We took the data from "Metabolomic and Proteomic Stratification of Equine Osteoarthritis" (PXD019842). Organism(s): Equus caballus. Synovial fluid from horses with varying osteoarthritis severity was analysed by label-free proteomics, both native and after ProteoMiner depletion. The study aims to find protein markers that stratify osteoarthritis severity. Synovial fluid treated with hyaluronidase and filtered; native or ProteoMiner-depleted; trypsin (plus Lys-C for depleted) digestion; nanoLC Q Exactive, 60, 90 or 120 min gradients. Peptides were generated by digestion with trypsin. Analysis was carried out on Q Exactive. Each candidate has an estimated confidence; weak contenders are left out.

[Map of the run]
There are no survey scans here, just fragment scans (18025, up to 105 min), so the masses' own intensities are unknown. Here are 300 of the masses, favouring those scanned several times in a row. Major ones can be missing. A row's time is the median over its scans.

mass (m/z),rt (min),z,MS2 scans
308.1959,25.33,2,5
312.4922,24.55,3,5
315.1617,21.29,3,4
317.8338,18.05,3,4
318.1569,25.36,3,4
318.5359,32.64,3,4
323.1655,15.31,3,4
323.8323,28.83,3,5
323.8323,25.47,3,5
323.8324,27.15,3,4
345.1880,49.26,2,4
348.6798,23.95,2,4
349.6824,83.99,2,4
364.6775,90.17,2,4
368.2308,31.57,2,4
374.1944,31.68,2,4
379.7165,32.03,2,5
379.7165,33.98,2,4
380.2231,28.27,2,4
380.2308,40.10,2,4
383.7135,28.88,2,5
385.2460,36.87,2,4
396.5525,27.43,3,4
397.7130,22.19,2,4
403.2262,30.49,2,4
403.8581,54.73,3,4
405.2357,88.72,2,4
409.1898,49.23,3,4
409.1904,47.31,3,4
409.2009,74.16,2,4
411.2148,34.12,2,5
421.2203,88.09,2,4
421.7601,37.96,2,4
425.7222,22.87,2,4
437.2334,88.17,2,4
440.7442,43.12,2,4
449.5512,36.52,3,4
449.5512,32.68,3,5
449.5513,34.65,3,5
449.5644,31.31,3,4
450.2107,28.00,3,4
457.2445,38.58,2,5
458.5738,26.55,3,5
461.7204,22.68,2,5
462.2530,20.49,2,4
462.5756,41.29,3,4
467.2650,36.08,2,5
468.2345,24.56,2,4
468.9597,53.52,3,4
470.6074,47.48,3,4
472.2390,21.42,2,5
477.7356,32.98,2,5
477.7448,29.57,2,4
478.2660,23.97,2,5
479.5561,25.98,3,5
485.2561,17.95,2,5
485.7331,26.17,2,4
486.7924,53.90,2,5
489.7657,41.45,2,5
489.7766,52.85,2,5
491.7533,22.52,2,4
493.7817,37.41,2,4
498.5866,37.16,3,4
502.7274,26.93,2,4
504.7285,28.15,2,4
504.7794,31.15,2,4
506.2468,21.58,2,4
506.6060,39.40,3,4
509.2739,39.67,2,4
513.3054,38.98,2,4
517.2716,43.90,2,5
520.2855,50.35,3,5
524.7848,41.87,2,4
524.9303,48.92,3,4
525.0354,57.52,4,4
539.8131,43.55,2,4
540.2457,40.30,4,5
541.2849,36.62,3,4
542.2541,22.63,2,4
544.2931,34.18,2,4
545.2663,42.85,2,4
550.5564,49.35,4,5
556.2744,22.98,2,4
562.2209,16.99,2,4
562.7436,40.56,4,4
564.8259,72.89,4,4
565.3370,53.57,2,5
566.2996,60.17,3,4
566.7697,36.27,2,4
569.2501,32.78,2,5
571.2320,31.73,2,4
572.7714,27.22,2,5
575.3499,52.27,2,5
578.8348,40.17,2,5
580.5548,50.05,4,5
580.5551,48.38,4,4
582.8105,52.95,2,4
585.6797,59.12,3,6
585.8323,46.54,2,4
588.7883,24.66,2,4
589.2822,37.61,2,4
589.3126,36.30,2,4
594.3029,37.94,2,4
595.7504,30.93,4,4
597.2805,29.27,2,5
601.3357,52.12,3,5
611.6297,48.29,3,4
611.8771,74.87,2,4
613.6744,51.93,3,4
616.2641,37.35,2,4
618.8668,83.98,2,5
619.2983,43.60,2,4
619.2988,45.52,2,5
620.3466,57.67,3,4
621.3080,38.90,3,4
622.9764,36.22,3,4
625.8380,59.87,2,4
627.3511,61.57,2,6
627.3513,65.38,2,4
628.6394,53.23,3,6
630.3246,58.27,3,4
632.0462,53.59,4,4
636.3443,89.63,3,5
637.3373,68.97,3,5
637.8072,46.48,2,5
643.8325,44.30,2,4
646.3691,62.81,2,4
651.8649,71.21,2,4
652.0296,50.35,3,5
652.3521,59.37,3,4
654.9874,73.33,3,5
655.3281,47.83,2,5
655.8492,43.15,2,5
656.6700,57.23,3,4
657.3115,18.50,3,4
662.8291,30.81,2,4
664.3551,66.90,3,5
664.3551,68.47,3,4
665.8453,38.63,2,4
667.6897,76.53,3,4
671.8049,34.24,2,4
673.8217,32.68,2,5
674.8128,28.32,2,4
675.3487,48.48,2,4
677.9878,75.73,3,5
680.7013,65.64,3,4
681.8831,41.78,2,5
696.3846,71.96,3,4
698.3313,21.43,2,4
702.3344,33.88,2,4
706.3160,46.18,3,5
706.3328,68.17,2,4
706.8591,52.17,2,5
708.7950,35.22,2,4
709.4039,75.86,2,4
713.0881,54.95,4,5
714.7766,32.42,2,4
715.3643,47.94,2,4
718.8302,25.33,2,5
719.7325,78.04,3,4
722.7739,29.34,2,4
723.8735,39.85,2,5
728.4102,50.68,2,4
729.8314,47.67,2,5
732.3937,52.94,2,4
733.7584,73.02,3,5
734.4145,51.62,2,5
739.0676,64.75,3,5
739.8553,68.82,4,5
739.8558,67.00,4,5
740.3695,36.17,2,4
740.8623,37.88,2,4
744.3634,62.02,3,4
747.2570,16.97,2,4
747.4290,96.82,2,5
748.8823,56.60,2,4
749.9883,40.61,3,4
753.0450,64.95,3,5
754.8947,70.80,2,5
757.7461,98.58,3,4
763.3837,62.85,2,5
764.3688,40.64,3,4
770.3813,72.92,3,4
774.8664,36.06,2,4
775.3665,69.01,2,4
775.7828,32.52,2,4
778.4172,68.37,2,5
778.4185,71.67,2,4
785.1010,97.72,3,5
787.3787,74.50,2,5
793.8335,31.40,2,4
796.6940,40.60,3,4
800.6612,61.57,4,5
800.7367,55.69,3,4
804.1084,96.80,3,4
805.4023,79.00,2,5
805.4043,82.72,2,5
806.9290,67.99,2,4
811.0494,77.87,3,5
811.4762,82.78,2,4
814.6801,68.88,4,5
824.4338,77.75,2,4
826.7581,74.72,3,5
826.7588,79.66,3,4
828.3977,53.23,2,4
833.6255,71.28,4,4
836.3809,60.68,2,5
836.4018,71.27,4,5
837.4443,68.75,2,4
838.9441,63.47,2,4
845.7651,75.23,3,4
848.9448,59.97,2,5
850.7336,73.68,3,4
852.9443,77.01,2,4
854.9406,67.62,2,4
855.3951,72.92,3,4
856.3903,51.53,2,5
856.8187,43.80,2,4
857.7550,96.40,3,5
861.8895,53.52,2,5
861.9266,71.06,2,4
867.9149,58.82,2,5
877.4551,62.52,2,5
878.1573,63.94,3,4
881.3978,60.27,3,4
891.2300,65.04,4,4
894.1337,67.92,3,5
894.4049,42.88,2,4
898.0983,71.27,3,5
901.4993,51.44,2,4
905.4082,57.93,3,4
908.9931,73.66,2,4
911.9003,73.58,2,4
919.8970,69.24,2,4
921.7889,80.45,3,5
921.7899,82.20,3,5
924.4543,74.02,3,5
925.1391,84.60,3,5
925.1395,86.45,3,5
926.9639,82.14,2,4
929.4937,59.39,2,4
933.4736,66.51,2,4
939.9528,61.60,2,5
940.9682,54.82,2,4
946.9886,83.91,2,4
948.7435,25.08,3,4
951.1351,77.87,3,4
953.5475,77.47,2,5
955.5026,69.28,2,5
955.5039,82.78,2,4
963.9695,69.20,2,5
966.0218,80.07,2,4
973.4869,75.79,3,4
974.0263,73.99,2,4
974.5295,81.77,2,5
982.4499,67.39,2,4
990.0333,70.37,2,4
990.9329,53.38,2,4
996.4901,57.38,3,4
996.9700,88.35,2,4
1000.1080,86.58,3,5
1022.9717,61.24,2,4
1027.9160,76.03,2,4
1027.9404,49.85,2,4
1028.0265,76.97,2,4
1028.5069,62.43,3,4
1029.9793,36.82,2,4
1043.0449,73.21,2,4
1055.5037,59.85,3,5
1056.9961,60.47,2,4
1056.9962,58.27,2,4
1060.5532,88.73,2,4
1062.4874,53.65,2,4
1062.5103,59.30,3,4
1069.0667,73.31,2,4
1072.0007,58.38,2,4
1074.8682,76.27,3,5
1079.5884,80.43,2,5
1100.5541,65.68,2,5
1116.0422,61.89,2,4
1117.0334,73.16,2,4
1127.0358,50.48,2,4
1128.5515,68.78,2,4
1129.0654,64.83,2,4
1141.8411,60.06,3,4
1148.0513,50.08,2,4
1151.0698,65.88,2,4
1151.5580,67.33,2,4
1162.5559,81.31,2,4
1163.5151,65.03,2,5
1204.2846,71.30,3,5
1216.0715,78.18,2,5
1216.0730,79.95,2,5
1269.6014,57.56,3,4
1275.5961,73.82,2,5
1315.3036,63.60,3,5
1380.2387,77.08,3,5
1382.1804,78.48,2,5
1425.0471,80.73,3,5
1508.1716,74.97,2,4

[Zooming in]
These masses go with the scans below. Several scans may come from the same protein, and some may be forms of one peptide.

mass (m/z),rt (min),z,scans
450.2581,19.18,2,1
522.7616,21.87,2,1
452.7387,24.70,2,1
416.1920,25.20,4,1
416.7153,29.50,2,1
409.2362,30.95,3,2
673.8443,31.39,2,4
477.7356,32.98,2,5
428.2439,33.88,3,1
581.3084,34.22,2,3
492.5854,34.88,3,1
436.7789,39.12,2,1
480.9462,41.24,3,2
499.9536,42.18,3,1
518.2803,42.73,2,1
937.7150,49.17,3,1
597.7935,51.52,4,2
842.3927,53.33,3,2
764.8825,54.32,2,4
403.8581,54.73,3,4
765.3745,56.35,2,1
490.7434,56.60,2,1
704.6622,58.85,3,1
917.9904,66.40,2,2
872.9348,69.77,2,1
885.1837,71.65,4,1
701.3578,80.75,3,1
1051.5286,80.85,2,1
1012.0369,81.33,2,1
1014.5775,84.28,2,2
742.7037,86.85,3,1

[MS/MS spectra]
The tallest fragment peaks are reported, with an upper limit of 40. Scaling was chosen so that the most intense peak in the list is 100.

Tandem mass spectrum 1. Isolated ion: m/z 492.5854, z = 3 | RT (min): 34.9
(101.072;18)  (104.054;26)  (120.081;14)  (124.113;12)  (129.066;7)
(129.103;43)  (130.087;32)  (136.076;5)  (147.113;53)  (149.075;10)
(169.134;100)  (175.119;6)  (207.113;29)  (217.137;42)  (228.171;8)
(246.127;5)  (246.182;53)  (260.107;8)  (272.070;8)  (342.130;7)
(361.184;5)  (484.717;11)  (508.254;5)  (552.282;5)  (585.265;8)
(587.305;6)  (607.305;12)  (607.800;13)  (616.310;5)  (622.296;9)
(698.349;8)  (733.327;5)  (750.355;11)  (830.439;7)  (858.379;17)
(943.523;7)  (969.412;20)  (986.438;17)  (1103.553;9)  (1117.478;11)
Fragment assignments:
y1: 147.113
y2: 246.182
y5: 587.305
y7: 830.439
y8: 943.523
y9: 1103.553
y9++: 552.282
y10++: 616.310
y1-H2O: 129.103
y1-NH3: 130.087
y2-H2O: 228.171
y10-H2O++: 607.305
y10-NH3++: 607.800
a2: 217.137
internal MQ: 260.107
internal PED: 342.130
immonium Q: 101.072
immonium M: 104.054
Suggested sequence: LMQC(+57.02)LSRPEDVK - 99%
Source protein: Sushi domain-containing protein (LOC106783161, F6YWC0)

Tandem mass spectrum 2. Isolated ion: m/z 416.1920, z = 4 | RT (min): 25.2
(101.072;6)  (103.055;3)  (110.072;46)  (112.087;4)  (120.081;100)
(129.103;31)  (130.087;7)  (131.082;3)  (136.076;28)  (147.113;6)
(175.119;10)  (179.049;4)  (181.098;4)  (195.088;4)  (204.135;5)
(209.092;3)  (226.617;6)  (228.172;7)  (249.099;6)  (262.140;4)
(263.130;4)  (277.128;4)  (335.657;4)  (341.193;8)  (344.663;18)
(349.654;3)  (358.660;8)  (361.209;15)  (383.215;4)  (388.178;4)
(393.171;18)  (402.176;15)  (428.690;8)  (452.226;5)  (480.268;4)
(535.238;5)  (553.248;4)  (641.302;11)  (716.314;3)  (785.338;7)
Fragment assignments:
y1: 147.113
y2: 204.135
y3: 341.193
y6: 641.302
b5: 553.248
b5++: 277.128
b6: 716.314
b6++: 358.660
b7++: 402.176
y1-H2O: 129.103
y1-NH3: 130.087
y4-NH3: 452.226
y4-NH3++: 226.617
b5-H2O: 535.238
b6-H2O++: 349.654
b7-H2O: 785.338
b7-H2O++: 393.171
b8-H2O++: 428.690
internal HG: 195.088
immonium Q: 101.072
immonium H: 110.072
immonium R-NH3: 112.087
immonium F: 120.081
immonium Y: 136.076
Suggested sequence: HRDGSYSAFGDQHGK - 99%
Source protein: Alpha-2-macroglobulin (A2M, F6QAD8)

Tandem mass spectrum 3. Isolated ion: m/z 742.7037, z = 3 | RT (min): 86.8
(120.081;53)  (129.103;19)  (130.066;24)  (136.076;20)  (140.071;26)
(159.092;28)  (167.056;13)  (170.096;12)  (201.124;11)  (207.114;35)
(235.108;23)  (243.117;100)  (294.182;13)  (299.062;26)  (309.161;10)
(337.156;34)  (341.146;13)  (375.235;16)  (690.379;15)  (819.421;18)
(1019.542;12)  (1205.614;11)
Fragment assignments:
y3: 375.235
y6: 690.379
y7: 819.421
y9: 1019.542
y10: 1205.614
b2: 235.108
a2: 207.114
internal PEN: 341.146
immonium F: 120.081
immonium W: 159.092
Suggested sequence: SFFPENWLWTVETVDLSR - 90%
Source protein: C4a anaphylatoxin (LOC100059239, A0A9L0R7H5)

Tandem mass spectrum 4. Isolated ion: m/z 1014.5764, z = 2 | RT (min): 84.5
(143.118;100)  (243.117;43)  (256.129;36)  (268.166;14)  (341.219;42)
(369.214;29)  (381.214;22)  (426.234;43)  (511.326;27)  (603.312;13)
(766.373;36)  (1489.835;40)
Fragment assignments:
y5: 603.312
y6: 766.373
y13: 1489.835
b2: 268.166
b3: 369.214
b4: 426.234
a1: 143.118
a3: 341.219
internal PTG: 256.129
Suggested sequence: (+57.02)-LPTGLPVSLLTLYLDNNK - 40%
Source protein: Lumican (LUM, A0A9L0T021), if the peptide is right

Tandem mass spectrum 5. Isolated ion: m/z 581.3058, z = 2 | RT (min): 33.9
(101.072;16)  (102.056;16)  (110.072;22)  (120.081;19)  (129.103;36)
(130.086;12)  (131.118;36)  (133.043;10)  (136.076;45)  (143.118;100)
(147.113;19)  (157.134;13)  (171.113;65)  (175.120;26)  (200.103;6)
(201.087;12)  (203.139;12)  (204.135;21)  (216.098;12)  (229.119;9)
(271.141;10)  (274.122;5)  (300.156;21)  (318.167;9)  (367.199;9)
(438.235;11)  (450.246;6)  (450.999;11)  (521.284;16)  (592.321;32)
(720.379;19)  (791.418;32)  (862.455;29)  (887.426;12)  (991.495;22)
Fragment assignments:
y1: 175.120
y3: 450.246
y4: 521.284
y5: 592.321
y6: 720.379
y7: 791.418
y8: 862.455
y9: 991.495
b2: 171.113
b3: 300.156
a2: 143.118
internal AQ: 200.103
internal EA: 201.087
internal VE: 229.119
internal AAQ: 271.141
immonium Q: 101.072
immonium E: 102.056
immonium F: 120.081
Suggested sequence: AVEAAQAAFQR - 99%
Source protein: Retinaldehyde dehydrogenase 3 (ALDH1A3, A0A9L0SS01)

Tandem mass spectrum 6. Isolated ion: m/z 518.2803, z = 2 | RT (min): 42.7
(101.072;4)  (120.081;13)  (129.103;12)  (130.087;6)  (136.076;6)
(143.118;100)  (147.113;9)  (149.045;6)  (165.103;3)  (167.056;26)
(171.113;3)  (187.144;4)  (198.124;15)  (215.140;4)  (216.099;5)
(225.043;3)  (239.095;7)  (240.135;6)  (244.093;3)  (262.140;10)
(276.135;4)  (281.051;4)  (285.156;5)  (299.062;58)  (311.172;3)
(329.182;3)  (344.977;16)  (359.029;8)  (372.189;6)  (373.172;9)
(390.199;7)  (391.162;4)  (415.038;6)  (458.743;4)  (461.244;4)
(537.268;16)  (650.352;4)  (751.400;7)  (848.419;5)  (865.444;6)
Fragment assignments:
y1: 147.113
y2: 262.140
y3: 390.199
y4: 537.268
y5: 650.352
y6: 751.400
y7: 865.444
b1: 171.113
b2: 285.156
y1-H2O: 129.103
y1-NH3: 130.087
y3-H2O: 372.189
y3-NH3: 373.172
y7-NH3: 848.419
a1: 143.118
internal TL-CO: 187.144
internal TL: 215.140
internal NT: 216.099
internal QD: 244.093
internal FQ: 276.135
internal NTL-H2O: 311.172
internal NTL: 329.182
internal FQD: 391.162
immonium Q: 101.072
immonium F: 120.081
Suggested sequence: (+57.02)-LNTLFQDK - 90%
Source protein: Apolipoprotein A-IV (APOA4, A0A5F5PEE6)

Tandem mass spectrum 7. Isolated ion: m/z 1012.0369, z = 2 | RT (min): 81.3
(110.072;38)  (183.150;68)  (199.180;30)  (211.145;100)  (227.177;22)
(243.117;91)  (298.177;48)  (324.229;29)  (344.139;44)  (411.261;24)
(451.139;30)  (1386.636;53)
Fragment assignments:
y3: 344.139
y12: 1386.636
b2: 227.177
b4: 411.261
a2: 199.180
internal LSP: 298.177
internal PLL: 324.229
immonium H: 110.072
Suggested sequence: LLSPLLPDSLTTWEIHGM - 60%
Source protein: C4a anaphylatoxin (LOC100059239, A0A9L0R7H5), if the peptide is right

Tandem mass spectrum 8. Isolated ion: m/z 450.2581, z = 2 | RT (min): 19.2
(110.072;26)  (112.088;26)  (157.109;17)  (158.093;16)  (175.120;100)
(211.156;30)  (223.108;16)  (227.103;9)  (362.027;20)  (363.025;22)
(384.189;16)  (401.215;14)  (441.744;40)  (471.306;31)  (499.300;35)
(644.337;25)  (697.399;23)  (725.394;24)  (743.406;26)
Fragment assignments:
y1: 175.120
y3: 401.215
y5: 644.337
y6: 743.406
b4: 499.300
b6: 725.394
y1-H2O: 157.109
y1-NH3: 158.093
y3-NH3: 384.189
a4: 471.306
a6: 697.399
parent-NH3++: 441.744
internal PE: 227.103
immonium R-NH3: 112.088
Suggested sequence: RVKDPER - 98%
Source protein: TOG array regulator of axonemal microtubules 2 (TOGARAM2, F6ZJJ2)

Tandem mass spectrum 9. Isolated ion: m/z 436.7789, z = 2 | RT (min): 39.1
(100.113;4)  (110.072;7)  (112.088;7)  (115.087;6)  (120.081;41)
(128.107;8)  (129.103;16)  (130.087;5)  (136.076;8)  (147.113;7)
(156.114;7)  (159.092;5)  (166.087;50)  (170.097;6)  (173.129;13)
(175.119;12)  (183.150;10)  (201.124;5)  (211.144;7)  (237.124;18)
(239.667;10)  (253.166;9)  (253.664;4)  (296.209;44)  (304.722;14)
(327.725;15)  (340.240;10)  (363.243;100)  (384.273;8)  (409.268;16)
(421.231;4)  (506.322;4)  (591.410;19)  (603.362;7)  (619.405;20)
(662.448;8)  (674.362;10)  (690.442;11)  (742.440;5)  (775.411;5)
Fragment assignments:
y1: 166.087
y2: 237.124
y5: 603.362
y6-NH3: 742.440
b2-NH3: 253.166
b3-NH3: 409.268
b4-NH3: 506.322
b4-NH3++: 253.664
b5-NH3: 619.405
b6-NH3: 690.442
immonium R-NH3: 112.088
immonium F: 120.081
Suggested sequence: LRRPIAF - 95%
Source protein: Prothrombin (F2, F7BFJ1)

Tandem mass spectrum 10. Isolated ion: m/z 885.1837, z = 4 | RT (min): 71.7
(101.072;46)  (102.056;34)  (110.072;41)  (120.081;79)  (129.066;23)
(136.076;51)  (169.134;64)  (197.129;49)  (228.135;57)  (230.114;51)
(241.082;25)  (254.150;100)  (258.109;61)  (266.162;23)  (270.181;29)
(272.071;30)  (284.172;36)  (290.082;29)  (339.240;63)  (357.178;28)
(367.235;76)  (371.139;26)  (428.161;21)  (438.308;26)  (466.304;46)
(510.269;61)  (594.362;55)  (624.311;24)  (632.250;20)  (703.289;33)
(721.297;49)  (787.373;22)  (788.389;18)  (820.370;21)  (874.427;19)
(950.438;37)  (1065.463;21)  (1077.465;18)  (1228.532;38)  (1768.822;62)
Fragment assignments:
y2: 284.172
y4: 510.269
y5: 624.311
y6: 787.373
y7: 950.438
y8: 1065.463
y9: 1228.532
y15: 1768.822
b2: 290.082
b7: 721.297
b8: 820.370
b10: 1077.465
y2-H2O: 266.162
b2-H2O: 272.071
b3-H2O: 371.139
b4-H2O: 428.161
b6-H2O: 632.250
b7-H2O: 703.289
a1: 102.056
internal GA: 129.066
internal VP-CO: 169.134
internal VP: 197.129
internal VQ: 228.135
internal ASA: 230.114
internal PVG: 254.150
internal QE: 258.109
internal VGL: 270.181
internal VQE: 357.178
internal PVGL: 367.235
internal PVGLV: 466.304
internal PVGLVQ: 594.362
immonium Q: 101.072
immonium H: 110.072
immonium F: 120.081
immonium Y: 136.076
Suggested sequence: EC(+57.02)VGFGAVQEVPVGLVQPASATLYDYYNPEHK - 90%
Source protein: C4a anaphylatoxin (LOC100059239, A0A9L0R7H5)

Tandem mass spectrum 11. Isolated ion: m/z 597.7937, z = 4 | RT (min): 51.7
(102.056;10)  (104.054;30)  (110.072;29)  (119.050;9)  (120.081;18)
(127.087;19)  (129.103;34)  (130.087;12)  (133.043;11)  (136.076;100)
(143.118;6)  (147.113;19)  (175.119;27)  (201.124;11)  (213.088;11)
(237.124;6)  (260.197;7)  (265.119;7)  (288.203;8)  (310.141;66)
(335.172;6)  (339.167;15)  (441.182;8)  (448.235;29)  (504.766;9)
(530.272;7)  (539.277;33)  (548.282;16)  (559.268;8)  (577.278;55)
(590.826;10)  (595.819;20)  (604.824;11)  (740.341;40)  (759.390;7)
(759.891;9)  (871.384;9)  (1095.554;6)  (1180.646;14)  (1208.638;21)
Fragment assignments:
y1: 175.119
y2: 288.203
y3: 448.235
y4: 577.278
y5: 740.341
y6: 871.384
b9++: 504.766
b10: 1095.554
b10++: 548.282
b11: 1208.638
b11++: 604.824
b14++: 759.390
y4-H2O: 559.268
b10-H2O++: 539.277
b11-H2O++: 595.819
a2: 201.124
a11: 1180.646
internal PD: 213.088
internal PPD: 310.141
internal PPDM: 441.182
immonium E: 102.056
immonium M: 104.054
immonium H: 110.072
immonium C(cam): 133.043
immonium Y: 136.076
b14++ isotope: 759.891
Suggested sequence: LDGNRLTHTSLPPDMYEC(+57.02)LR - 90%
Source protein: Lumican (LUM, A0A9L0T021)

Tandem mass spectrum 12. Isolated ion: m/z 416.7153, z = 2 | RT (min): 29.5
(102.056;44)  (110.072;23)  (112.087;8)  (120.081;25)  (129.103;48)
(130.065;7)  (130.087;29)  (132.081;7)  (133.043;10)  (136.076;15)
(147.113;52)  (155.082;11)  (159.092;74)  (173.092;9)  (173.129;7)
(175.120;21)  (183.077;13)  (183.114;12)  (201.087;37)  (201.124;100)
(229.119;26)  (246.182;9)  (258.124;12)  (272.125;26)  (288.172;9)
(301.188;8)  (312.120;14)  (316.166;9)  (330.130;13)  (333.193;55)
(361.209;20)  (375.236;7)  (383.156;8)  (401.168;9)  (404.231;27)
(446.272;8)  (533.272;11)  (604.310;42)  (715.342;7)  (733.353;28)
Fragment assignments:
y1: 147.113
y2: 333.193
y3: 404.231
y4: 533.272
y5: 604.310
y6: 733.353
b2: 229.119
y1-H2O: 129.103
y1-NH3: 130.087
y2-NH3: 316.166
y6-H2O: 715.342
a2: 201.124
internal EA-CO: 173.092
internal EA-H2O: 183.077
internal EA: 201.087
internal AW: 258.124
internal AEA: 272.125
internal EAE-H2O: 312.120
internal EAE: 330.130
internal EAEA: 401.168
immonium E: 102.056
immonium W: 159.092
Suggested sequence: VEAEAWK - 99%
Source protein: Ig-like domain-containing protein (H9GZV1)

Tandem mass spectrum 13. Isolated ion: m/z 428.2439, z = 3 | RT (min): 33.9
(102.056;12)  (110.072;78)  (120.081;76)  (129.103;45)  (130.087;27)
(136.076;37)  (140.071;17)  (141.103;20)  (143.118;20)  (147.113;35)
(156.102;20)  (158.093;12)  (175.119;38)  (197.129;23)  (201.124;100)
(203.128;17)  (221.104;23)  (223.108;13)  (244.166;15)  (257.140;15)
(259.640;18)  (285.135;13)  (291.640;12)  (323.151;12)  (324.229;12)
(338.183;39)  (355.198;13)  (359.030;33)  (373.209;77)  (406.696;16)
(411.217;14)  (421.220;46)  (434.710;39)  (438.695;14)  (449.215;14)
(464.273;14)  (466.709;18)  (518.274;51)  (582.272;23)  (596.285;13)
Fragment assignments:
y1: 147.113
b3: 464.273
b6++: 411.217
b8++: 518.274
y1-H2O: 129.103
y1-NH3: 130.087
immonium E: 102.056
immonium H: 110.072
Suggested sequence: LRH(+57.02)LEDTLTK - 35%
Source protein: a variant or close relative of Serpin family A member 1 (SERPINA1, A0A5F5PRE7), if the peptide is right

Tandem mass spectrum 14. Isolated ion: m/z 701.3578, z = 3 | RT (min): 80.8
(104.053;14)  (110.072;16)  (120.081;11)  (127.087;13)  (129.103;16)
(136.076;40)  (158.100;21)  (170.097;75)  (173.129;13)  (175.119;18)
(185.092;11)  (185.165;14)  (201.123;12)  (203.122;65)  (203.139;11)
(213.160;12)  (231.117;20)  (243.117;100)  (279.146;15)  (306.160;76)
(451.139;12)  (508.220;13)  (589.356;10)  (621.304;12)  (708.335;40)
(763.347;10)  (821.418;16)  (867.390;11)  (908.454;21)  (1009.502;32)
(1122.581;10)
Fragment assignments:
y1: 175.119
y2: 306.160
y4: 508.220
y5: 621.304
y6: 708.335
y7: 821.418
y8: 908.454
y9: 1009.502
y10: 1122.581
b2: 231.117
b8: 867.390
a2: 203.122
internal SL-CO: 173.129
internal SL: 201.123
immonium M: 104.053
immonium Y: 136.076
Suggested sequence: MVETTAYALLTSLSLSDMR - 99%
Source protein: Complement C5 (C5, A0A9L0RMF3)

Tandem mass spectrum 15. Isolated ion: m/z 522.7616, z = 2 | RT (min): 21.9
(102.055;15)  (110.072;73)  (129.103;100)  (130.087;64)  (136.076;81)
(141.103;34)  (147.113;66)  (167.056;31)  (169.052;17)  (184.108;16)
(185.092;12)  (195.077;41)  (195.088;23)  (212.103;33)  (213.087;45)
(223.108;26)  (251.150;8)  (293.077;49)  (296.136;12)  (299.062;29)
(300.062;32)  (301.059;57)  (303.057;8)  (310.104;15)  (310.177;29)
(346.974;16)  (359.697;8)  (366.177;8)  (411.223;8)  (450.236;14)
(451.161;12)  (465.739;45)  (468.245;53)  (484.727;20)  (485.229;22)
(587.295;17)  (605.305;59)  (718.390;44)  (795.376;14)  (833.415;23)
Fragment assignments:
y1: 147.113
y2: 310.177
y3: 411.223
y4: 468.245
y5: 605.305
y6: 718.390
y6++: 359.697
y7: 833.415
y8++: 465.739
b2: 212.103
y1-H2O: 129.103
y1-NH3: 130.087
y4-H2O: 450.236
y5-H2O: 587.295
b2-NH3: 195.077
b3-NH3: 310.104
a2: 184.108
internal PD-CO: 185.092
internal HG: 195.088
internal PD: 213.087
internal IH: 251.150
internal HGT: 296.136
internal DIH: 366.177
immonium H: 110.072
immonium Y: 136.076
Suggested sequence: NPDIHGTYK - 99%
Source protein: Serpin family F member 1 (SERPINF1, A0A9L0TIY3)

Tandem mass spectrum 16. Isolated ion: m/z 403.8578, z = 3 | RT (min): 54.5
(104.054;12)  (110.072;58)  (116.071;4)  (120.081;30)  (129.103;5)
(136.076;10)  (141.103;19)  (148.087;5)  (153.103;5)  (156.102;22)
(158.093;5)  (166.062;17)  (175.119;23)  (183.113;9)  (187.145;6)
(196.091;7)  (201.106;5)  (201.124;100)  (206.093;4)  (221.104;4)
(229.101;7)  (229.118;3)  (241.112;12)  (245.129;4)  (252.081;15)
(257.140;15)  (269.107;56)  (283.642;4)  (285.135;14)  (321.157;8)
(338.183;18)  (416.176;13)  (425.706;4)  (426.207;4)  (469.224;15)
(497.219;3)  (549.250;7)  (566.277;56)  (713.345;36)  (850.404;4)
Fragment assignments:
y1: 175.119
y2: 338.183
y3: 469.224
y4: 566.277
y4++: 283.642
y5: 713.345
y6: 850.404
y6++: 425.706
b2: 229.118
b4: 497.219
y1-NH3: 158.093
y2-NH3: 321.157
y4-NH3: 549.250
a2: 201.124
internal PM-CO: 201.106
internal PM: 229.101
internal MH-CO: 241.112
internal FP: 245.129
internal HF-CO: 257.140
internal MH: 269.107
internal HF: 285.135
internal MHF: 416.176
immonium M: 104.054
immonium H: 110.072
immonium F: 120.081
immonium Y: 136.076
y6++ isotope: 426.207
Suggested sequence: N(+0.98)IMHFPMYR - 98%
Source protein: Clusterin (CLU, Q29482)

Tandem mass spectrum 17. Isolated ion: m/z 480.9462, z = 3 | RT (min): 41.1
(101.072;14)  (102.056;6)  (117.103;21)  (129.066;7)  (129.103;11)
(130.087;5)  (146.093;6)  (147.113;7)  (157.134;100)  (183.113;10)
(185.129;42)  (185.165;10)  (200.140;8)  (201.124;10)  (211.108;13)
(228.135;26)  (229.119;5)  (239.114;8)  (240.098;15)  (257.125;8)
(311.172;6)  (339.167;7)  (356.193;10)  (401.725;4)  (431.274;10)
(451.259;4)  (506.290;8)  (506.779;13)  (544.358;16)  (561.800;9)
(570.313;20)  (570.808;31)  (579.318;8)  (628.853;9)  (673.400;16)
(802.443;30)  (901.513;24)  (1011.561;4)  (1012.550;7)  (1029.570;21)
Fragment assignments:
y1: 147.113
y3: 431.274
y4: 544.358
y5: 673.400
y6: 802.443
y6++: 401.725
y7: 901.513
y7++: 451.259
y8: 1029.570
y9++: 579.318
y10++: 628.853
b2: 185.129
y1-H2O: 129.103
y1-NH3: 130.087
y8-H2O: 1011.561
y8-NH3: 1012.550
y8-NH3++: 506.779
y9-H2O++: 570.313
y9-NH3++: 570.808
a2: 157.134
internal VQ-CO: 200.140
internal VE-CO: 201.124
internal VE-H2O: 211.108
internal VQ: 228.135
internal VE: 229.119
internal QQ: 257.125
internal VQQ: 356.193
immonium Q: 101.072
immonium E: 102.056
Suggested sequence: ALVQQVEELRQK - 99%
Source protein: Apolipoprotein A-IV (APOA4, A0A5F5PEE6)

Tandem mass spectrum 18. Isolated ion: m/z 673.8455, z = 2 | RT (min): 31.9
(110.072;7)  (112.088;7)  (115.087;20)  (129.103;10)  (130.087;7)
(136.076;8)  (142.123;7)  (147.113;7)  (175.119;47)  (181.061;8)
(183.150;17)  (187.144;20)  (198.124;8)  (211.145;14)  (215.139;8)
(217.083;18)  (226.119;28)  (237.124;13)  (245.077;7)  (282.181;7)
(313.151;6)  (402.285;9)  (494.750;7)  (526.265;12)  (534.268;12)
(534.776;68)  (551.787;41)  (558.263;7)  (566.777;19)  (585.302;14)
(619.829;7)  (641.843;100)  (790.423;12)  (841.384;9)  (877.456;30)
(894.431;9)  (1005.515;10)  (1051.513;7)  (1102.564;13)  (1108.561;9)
Fragment assignments: no ion series assigned
Suggested sequence: no confident match

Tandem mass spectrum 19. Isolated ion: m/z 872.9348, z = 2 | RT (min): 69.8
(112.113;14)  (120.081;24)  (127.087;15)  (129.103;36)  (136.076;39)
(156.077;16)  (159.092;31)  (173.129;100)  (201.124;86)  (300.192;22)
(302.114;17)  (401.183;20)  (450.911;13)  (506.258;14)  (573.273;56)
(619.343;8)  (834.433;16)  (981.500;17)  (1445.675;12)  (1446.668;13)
Fragment assignments:
y5: 506.258
y6: 619.343
y8: 834.433
y9: 981.500
y12: 1445.675
b2: 201.124
b3: 300.192
y1-H2O: 129.103
a2: 173.129
internal WD: 302.114
internal VWD: 401.183
immonium F: 120.081
immonium Y: 136.076
immonium W: 159.092
y12 isotope: 1446.668
Suggested sequence: TVVWDYFSQLSNSAK - 90%
Source protein: Apolipoprotein A-IV (APOA4, A0A5F5PEE6)

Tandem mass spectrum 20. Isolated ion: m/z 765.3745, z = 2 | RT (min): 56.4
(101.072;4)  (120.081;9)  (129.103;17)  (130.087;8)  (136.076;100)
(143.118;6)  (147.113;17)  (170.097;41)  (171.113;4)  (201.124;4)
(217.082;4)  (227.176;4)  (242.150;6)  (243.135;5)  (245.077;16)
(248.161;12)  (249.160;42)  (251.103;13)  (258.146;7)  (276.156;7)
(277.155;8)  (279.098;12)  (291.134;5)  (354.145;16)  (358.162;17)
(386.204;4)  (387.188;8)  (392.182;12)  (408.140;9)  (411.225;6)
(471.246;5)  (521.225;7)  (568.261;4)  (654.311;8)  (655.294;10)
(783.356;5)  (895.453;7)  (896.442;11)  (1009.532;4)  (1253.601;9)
Fragment assignments:
y1: 147.113
y2: 276.156
y4: 568.261
y5: 655.294
y6: 783.356
y7: 896.442
y8: 1009.532
y10: 1253.601
b2: 277.155
b3: 392.182
b4: 521.225
y1-H2O: 129.103
y1-NH3: 130.087
y2-H2O: 258.146
y3-H2O: 387.188
a2: 249.160
internal DE-CO: 217.082
internal LL: 227.176
internal LQ: 242.150
internal EL: 243.135
internal DE: 245.077
internal SY: 251.103
internal YD: 279.098
internal DEL: 358.162
internal YDE: 408.140
internal DELL: 471.246
immonium Q: 101.072
immonium Y: 136.076
Suggested sequence: LYDELLQSYQ(+0.98)EK - 60%; else LYDELLQ(+0.98)SYQEK - 30%
The fragments leave the site open.
Source protein: Clusterin (CLU, Q29482)

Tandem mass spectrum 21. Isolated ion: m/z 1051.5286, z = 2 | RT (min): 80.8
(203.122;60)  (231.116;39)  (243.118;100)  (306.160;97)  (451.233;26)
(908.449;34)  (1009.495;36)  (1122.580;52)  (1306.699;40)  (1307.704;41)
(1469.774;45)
The same neutral mass as scan 14, at another charge and at about the same time. Shared peaks include scan 14's b2, y2, y8, y9 and y10.
Fragment assignments:
y2: 306.160
y8: 908.449
y9: 1009.495
y10: 1122.580
y12: 1306.699
y13: 1469.774
b2: 231.116
a2: 203.122
y12 isotope: 1307.704
Suggested sequence: MVETTAYALLTSLSLSDMR - 90%
Source protein: Complement C5 (C5, A0A9L0RMF3)

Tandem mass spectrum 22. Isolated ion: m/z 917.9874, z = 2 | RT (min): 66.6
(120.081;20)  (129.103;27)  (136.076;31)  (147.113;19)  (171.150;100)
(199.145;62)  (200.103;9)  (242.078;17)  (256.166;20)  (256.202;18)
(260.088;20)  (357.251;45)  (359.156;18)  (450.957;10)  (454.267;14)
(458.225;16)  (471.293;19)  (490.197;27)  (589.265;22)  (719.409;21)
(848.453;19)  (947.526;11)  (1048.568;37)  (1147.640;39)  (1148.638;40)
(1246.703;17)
Fragment assignments:
y1: 147.113
y3: 357.251
y4: 471.293
y6: 719.409
y7: 848.453
y8: 947.526
y9: 1048.568
y10: 1147.640
y11: 1246.703
b2: 199.145
b3: 256.166
b5: 458.225
b6: 589.265
y1-H2O: 129.103
y4-NH3: 454.267
a2: 171.150
internal GSD-H2O: 242.078
internal GSD: 260.088
internal VGSD: 359.156
immonium F: 120.081
y10 isotope: 1148.638
Suggested sequence: VVGSDMVVTVEFTNPLK - 99%
Source protein: Coagulation factor XIII A chain (F13A1, F6UZI2)

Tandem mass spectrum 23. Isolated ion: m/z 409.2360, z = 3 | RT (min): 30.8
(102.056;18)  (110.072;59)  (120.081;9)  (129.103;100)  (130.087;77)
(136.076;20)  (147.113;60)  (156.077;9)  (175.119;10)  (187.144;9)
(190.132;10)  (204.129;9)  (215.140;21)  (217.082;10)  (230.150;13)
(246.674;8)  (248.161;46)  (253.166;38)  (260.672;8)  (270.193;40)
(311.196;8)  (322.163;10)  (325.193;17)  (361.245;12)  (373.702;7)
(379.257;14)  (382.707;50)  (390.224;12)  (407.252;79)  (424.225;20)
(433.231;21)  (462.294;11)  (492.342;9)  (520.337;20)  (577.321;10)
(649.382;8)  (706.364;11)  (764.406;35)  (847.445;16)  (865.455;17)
Fragment assignments:
y1: 147.113
y2: 248.161
y3: 361.245
y4: 462.294
y5: 577.321
y6: 706.364
b2: 270.193
b3: 407.252
b3++: 204.129
b4: 520.337
b4++: 260.672
b5: 649.382
b5++: 325.193
b6: 764.406
b6++: 382.707
b7: 865.455
b7++: 433.231
y1-H2O: 129.103
y1-NH3: 130.087
y2-H2O: 230.150
b2-NH3: 253.166
b3-NH3: 390.224
b6-H2O++: 373.702
b7-H2O: 847.445
b7-H2O++: 424.225
a3: 379.257
a4: 492.342
internal TL-CO: 187.144
internal TL: 215.140
internal DT: 217.082
immonium E: 102.056
immonium H: 110.072
Suggested sequence: LRHLEDTLTK - 99%
Source protein: a variant or close relative of Serpin family A member 1 (SERPINA1, A0A5F5PRE7)

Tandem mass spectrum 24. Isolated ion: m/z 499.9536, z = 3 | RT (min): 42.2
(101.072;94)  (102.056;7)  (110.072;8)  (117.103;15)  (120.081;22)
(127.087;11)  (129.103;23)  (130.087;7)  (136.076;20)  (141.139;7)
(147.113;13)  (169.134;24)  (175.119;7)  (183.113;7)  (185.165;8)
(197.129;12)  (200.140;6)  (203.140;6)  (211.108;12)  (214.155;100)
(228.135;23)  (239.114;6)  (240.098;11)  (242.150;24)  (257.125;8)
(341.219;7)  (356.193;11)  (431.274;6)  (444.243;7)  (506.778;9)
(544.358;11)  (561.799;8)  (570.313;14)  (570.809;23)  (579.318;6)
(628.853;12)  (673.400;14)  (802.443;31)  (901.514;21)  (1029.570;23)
Against scan 17, this peptide measures about 57.02 Da heavier. The peaks in common include scan 17's y3, y4, y5, y6, y7, y8, y9++ and y10++. Moved by the same mass: scan 17's b2 to 242.150.
Fragment assignments:
y1: 147.113
y3: 431.274
y4: 544.358
y5: 673.400
y6: 802.443
y7: 901.514
y8: 1029.570
y9++: 579.318
y10++: 628.853
b2: 242.150
b3: 341.219
y1-H2O: 129.103
y1-NH3: 130.087
y8-NH3++: 506.778
y9-H2O++: 570.313
y9-NH3++: 570.809
a1: 101.072
a2: 214.155
internal VQ-CO: 200.140
internal VQ: 228.135
internal QQ: 257.125
internal VQQ: 356.193
immonium E: 102.056
Suggested sequence: (+57.02)-ALVQQVEELRQK - 70%
Source protein: Apolipoprotein A-IV (APOA4, A0A5F5PEE6), if the peptide is right

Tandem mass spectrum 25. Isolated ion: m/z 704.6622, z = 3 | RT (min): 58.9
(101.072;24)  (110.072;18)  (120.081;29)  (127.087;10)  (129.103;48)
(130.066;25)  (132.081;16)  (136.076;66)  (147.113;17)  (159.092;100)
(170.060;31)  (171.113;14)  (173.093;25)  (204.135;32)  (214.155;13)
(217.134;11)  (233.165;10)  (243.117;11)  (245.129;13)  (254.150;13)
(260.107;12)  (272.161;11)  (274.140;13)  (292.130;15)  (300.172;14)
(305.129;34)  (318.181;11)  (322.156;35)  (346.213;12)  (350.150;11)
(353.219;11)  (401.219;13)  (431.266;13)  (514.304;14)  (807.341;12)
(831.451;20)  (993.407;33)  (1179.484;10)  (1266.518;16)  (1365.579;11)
Fragment assignments:
y1: 147.113
y2: 204.135
y7: 807.341
y9: 993.407
y10: 1179.484
y11: 1266.518
y12: 1365.579
b2: 350.150
y1-H2O: 129.103
a2: 322.156
internal IG: 171.113
internal YQ: 292.130
immonium Q: 101.072
immonium Y: 136.076
immonium W: 159.092
Suggested sequence: WYQIGVVSWGEGC(+57.02)DRN(+0.98)GK - 85%
Source protein: Prothrombin (F2, F7BFJ1)

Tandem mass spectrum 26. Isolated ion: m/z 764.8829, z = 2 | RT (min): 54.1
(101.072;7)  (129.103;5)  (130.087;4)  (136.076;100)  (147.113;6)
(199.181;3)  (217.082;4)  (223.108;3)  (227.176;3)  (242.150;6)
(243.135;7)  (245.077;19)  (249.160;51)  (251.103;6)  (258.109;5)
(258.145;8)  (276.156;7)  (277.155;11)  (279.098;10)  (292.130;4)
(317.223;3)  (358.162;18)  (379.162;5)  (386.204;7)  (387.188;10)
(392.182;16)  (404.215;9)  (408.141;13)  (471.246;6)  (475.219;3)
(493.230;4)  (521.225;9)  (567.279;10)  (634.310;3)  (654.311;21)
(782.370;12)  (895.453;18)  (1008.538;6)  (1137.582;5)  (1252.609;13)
Fragment assignments:
y1: 147.113
y2: 276.156
y3: 404.215
y4: 567.279
y5: 654.311
y6: 782.370
y7: 895.453
y8: 1008.538
y9: 1137.582
y10: 1252.609
b2: 277.155
b3: 392.182
b4: 521.225
b5: 634.310
y1-H2O: 129.103
y1-NH3: 130.087
y2-H2O: 258.145
y3-H2O: 386.204
y3-NH3: 387.188
a2: 249.160
a4: 493.230
internal LL-CO: 199.181
internal DE-CO: 217.082
internal SY-CO: 223.108
internal LL: 227.176
internal LQ: 242.150
internal EL: 243.135
internal DE: 245.077
internal SY: 251.103
internal QE: 258.109
internal YD: 279.098
internal YQ: 292.130
internal DEL: 358.162
internal QSY: 379.162
internal YDE: 408.141
internal DELL: 471.246
immonium Q: 101.072
immonium Y: 136.076
Suggested sequence: LYDELLQSYQEK - 99%
Source protein: Clusterin (CLU, Q29482)

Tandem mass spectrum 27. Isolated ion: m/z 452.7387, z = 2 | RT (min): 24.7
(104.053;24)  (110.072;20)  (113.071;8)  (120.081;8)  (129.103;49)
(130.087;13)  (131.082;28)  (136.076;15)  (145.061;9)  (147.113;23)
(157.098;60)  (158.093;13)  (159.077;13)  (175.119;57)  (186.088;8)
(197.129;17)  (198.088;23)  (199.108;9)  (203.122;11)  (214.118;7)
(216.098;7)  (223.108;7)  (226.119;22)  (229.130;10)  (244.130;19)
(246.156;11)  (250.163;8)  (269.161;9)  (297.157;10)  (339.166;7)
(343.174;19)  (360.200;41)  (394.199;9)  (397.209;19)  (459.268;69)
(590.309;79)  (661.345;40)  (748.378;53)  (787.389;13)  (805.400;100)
Fragment assignments:
y1: 175.119
y2: 246.156
y3: 360.200
y4: 459.268
y5: 590.309
y6: 661.345
y7: 748.378
y8: 805.400
b2: 157.098
b3: 244.130
y1-NH3: 158.093
y2-NH3: 229.130
y3-NH3: 343.174
y8-H2O: 787.389
y8-H2O++: 394.199
b3-H2O: 226.119
b4-H2O: 297.157
a2: 129.103
internal SA-CO: 131.082
internal GS: 145.061
internal SA: 159.077
internal NA: 186.088
internal GSA-H2O: 198.088
internal VN: 214.118
internal GSA: 216.098
immonium M: 104.053
Suggested sequence: VGSAMVNAR - 99%
Source protein: Coagulation factor XIII A chain (F13A1, F6UZI2)

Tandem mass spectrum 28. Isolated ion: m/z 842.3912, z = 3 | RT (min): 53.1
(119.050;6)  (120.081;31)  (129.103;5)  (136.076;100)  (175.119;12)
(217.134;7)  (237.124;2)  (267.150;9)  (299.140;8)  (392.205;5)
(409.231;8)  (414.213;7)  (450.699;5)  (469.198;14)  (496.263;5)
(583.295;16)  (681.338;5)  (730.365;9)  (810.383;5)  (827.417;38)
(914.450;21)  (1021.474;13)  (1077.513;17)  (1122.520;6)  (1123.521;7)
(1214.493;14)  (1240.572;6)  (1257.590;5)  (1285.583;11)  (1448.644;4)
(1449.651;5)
Fragment assignments:
y1: 175.119
y3: 409.231
y4: 496.263
y5: 583.295
y6: 730.365
y7: 827.417
y7++: 414.213
y8: 914.450
y9: 1077.513
y10: 1240.572
b5: 681.338
b8: 1021.474
b9: 1122.520
b10: 1285.583
b11: 1448.644
y3-NH3: 392.205
y7-NH3: 810.383
a2: 267.150
a10: 1257.590
immonium F: 120.081
immonium Y: 136.076
b9 isotope: 1123.521
b11 isotope: 1449.651
Suggested sequence: FFTREPQDTYYYSPFSSPHR - 99%
Source protein: Clusterin (CLU, Q29482)

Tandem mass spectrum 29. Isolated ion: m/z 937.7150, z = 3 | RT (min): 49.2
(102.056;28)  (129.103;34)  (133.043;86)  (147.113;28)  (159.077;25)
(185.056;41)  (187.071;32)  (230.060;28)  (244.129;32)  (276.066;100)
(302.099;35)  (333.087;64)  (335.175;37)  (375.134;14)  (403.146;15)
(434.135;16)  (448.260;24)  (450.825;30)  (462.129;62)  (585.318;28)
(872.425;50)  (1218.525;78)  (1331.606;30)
Fragment assignments:
y1: 147.113
y3: 335.175
y4: 448.260
y5: 585.318
y8: 872.425
y11: 1218.525
y12: 1331.606
b2: 276.066
b3: 333.087
b4: 462.129
y1-H2O: 129.103
a1: 133.043
a4: 434.135
internal TG: 159.077
internal GE: 187.071
internal DGE: 302.099
internal VDC(+57.02): 375.134
internal TGED: 403.146
immonium E: 102.056
Suggested sequence: C(+57.02)DGEVDC(+57.02)ITGEDEIGC(+57.02)EGTEHLGMK - 90%
Source protein: Complement factor I (CFI, A0A9L0RE17)

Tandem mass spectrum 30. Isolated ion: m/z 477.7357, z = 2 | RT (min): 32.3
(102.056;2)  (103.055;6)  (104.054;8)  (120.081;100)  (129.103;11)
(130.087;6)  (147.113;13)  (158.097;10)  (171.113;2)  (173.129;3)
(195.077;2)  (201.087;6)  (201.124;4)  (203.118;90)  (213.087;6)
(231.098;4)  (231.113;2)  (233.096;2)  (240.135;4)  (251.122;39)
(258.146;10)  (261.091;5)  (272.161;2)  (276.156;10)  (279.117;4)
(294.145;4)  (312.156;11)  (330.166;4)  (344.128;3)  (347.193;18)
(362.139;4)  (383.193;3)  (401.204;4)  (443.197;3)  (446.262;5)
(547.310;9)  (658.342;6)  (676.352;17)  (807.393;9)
Fragment assignments:
y1: 147.113
y2: 276.156
y3: 347.193
y4: 446.262
y5: 547.310
y6: 676.352
y7: 807.393
b2: 279.117
y1-H2O: 129.103
y1-NH3: 130.087
y2-H2O: 258.146
y3-NH3: 330.166
y6-H2O: 658.342
a2: 251.122
internal VA: 171.113
internal TV-CO: 173.129
internal AE: 201.087
internal TV: 201.124
internal ET-H2O: 213.087
internal ET: 231.098
internal ME-CO: 233.096
internal ME: 261.091
internal TVA: 272.161
internal MET-H2O: 344.128
internal MET: 362.139
internal ETVA: 401.204
immonium E: 102.056
immonium M: 104.054
immonium F: 120.081
Suggested sequence: FMETVAEK - 99%
Source protein: Clusterin (CLU, Q29482)

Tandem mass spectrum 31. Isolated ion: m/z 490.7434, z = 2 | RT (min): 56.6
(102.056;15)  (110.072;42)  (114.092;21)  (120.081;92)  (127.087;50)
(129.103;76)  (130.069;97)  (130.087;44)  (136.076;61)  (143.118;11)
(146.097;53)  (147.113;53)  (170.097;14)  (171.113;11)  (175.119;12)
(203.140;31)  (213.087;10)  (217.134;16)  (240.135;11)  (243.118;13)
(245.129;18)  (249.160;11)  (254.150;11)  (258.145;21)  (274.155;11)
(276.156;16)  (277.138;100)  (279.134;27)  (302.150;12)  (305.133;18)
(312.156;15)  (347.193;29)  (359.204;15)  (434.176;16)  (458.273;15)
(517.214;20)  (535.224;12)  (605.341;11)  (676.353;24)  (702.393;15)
Against scan 30, the neutral mass is about 26.02 Da heavier. The peaks in common include that scan's y1, y2, y3 and y6. Shifted by that mass: scan 30's b2 to 305.133.
Fragment assignments:
y1: 147.113
y2: 276.156
y3: 347.193
y5++: 274.155
y6: 676.353
b2: 305.133
b3: 434.176
b4: 535.224
y1-H2O: 129.103
y1-NH3: 130.087
y2-H2O: 258.145
b4-H2O: 517.214
a1: 146.097
a2: 277.138
internal VA-CO: 143.118
internal VA: 171.113
immonium E: 102.056
immonium F: 120.081
Suggested sequence: (+26.02)-FMETVAEK - 90%
Source protein: Clusterin (CLU, Q29482)

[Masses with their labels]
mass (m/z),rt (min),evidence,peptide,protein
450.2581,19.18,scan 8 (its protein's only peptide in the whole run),RVKDPER,TOGARAM2 (rests on one peptide)
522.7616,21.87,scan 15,NPDIHGTYK,SERPINF1
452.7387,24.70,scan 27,VGSAMVNAR,F13A1
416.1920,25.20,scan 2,HRDGSYSAFGDQHGK,A2M
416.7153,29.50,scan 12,VEAEAWK,Ig-like domain-containing protein (H9GZV1)
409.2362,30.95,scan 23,LRHLEDTLTK,a variant or close relative of SERPINA1
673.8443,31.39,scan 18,not assigned,-
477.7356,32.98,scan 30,FMETVAEK,CLU
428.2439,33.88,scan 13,LRH(+57.02)LEDTLTK (only a guess),"a variant or close relative of SERPINA1, if the peptide is right"
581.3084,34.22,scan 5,AVEAAQAAFQR,ALDH1A3
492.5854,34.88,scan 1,LMQC(+57.02)LSRPEDVK,Sushi domain-containing protein (F6YWC0)
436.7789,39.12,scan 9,LRRPIAF,Prothrombin (F7BFJ1)
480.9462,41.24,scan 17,ALVQQVEELRQK,APOA4
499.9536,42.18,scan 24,(+57.02)-ALVQQVEELRQK (uncertain),"APOA4, if the peptide is right"
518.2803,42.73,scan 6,(+57.02)-LNTLFQDK,APOA4
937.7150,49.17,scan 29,C(+57.02)DGEVDC(+57.02)ITGEDEIGC(+57.02)EGTEHLGMK,CFI
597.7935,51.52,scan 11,LDGNRLTHTSLPPDMYEC(+57.02)LR,LUM
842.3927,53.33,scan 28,FFTREPQDTYYYSPFSSPHR,CLU
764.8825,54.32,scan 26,LYDELLQSYQEK,CLU
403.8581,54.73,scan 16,N(+0.98)IMHFPMYR,CLU
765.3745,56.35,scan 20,LYDELLQSYQ(+0.98)EK (site uncertain),CLU
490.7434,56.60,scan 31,(+26.02)-FMETVAEK,CLU
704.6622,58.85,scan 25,WYQIGVVSWGEGC(+57.02)DRN(+0.98)GK,Prothrombin (F7BFJ1)
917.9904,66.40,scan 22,VVGSDMVVTVEFTNPLK,F13A1
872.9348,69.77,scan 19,TVVWDYFSQLSNSAK,APOA4
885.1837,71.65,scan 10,EC(+57.02)VGFGAVQEVPVGLVQPASATLYDYYNPEHK,C4a anaphylatoxin (A0A9L0R7H5)
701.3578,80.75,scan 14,MVETTAYALLTSLSLSDMR,Complement C5 (A0A9L0RMF3)
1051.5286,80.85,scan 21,MVETTAYALLTSLSLSDMR,Complement C5 (A0A9L0RMF3)
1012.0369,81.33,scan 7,LLSPLLPDSLTTWEIHGM (uncertain),"C4a anaphylatoxin (A0A9L0R7H5), if the peptide is right"
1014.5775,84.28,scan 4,(+57.02)-LPTGLPVSLLTLYLDNNK (only a guess),"LUM, if the peptide is right"
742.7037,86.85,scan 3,SFFPENWLWTVETVDLSR,C4a anaphylatoxin (A0A9L0R7H5)

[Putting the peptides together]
- Scans 3 and 10: 2 peptides of C4a anaphylatoxin (LOC100059239, A0A9L0R7H5). These scans cover residues 776-793 and 1534-1565 of its 1744 residues. Scan 7 may belong here too.
- Scans 6, 17 and 19: 3 peptides of Apolipoprotein A-IV (APOA4, A0A5F5PEE6). These scans cover residues 29-43, 58-65 and 317-328 of its 381 residues. Scan 24 may belong here too.
- Scans 9 and 25: 2 peptides of Prothrombin (F2, F7BFJ1). These scans cover residues 468-474 and 582-599 of its 622 residues.
- Scans 16, 20, 26, 28, 30 and 31: 4 peptides of Clusterin (CLU, Q29482). These scans cover residues 194-213, 228-236, 340-351 and 430-437 of its 449 residues.
- Scans 22 and 27: 2 peptides of Coagulation factor XIII A chain (F13A1, F6UZI2). These scans cover residues 262-270 and 642-658 of its 732 residues.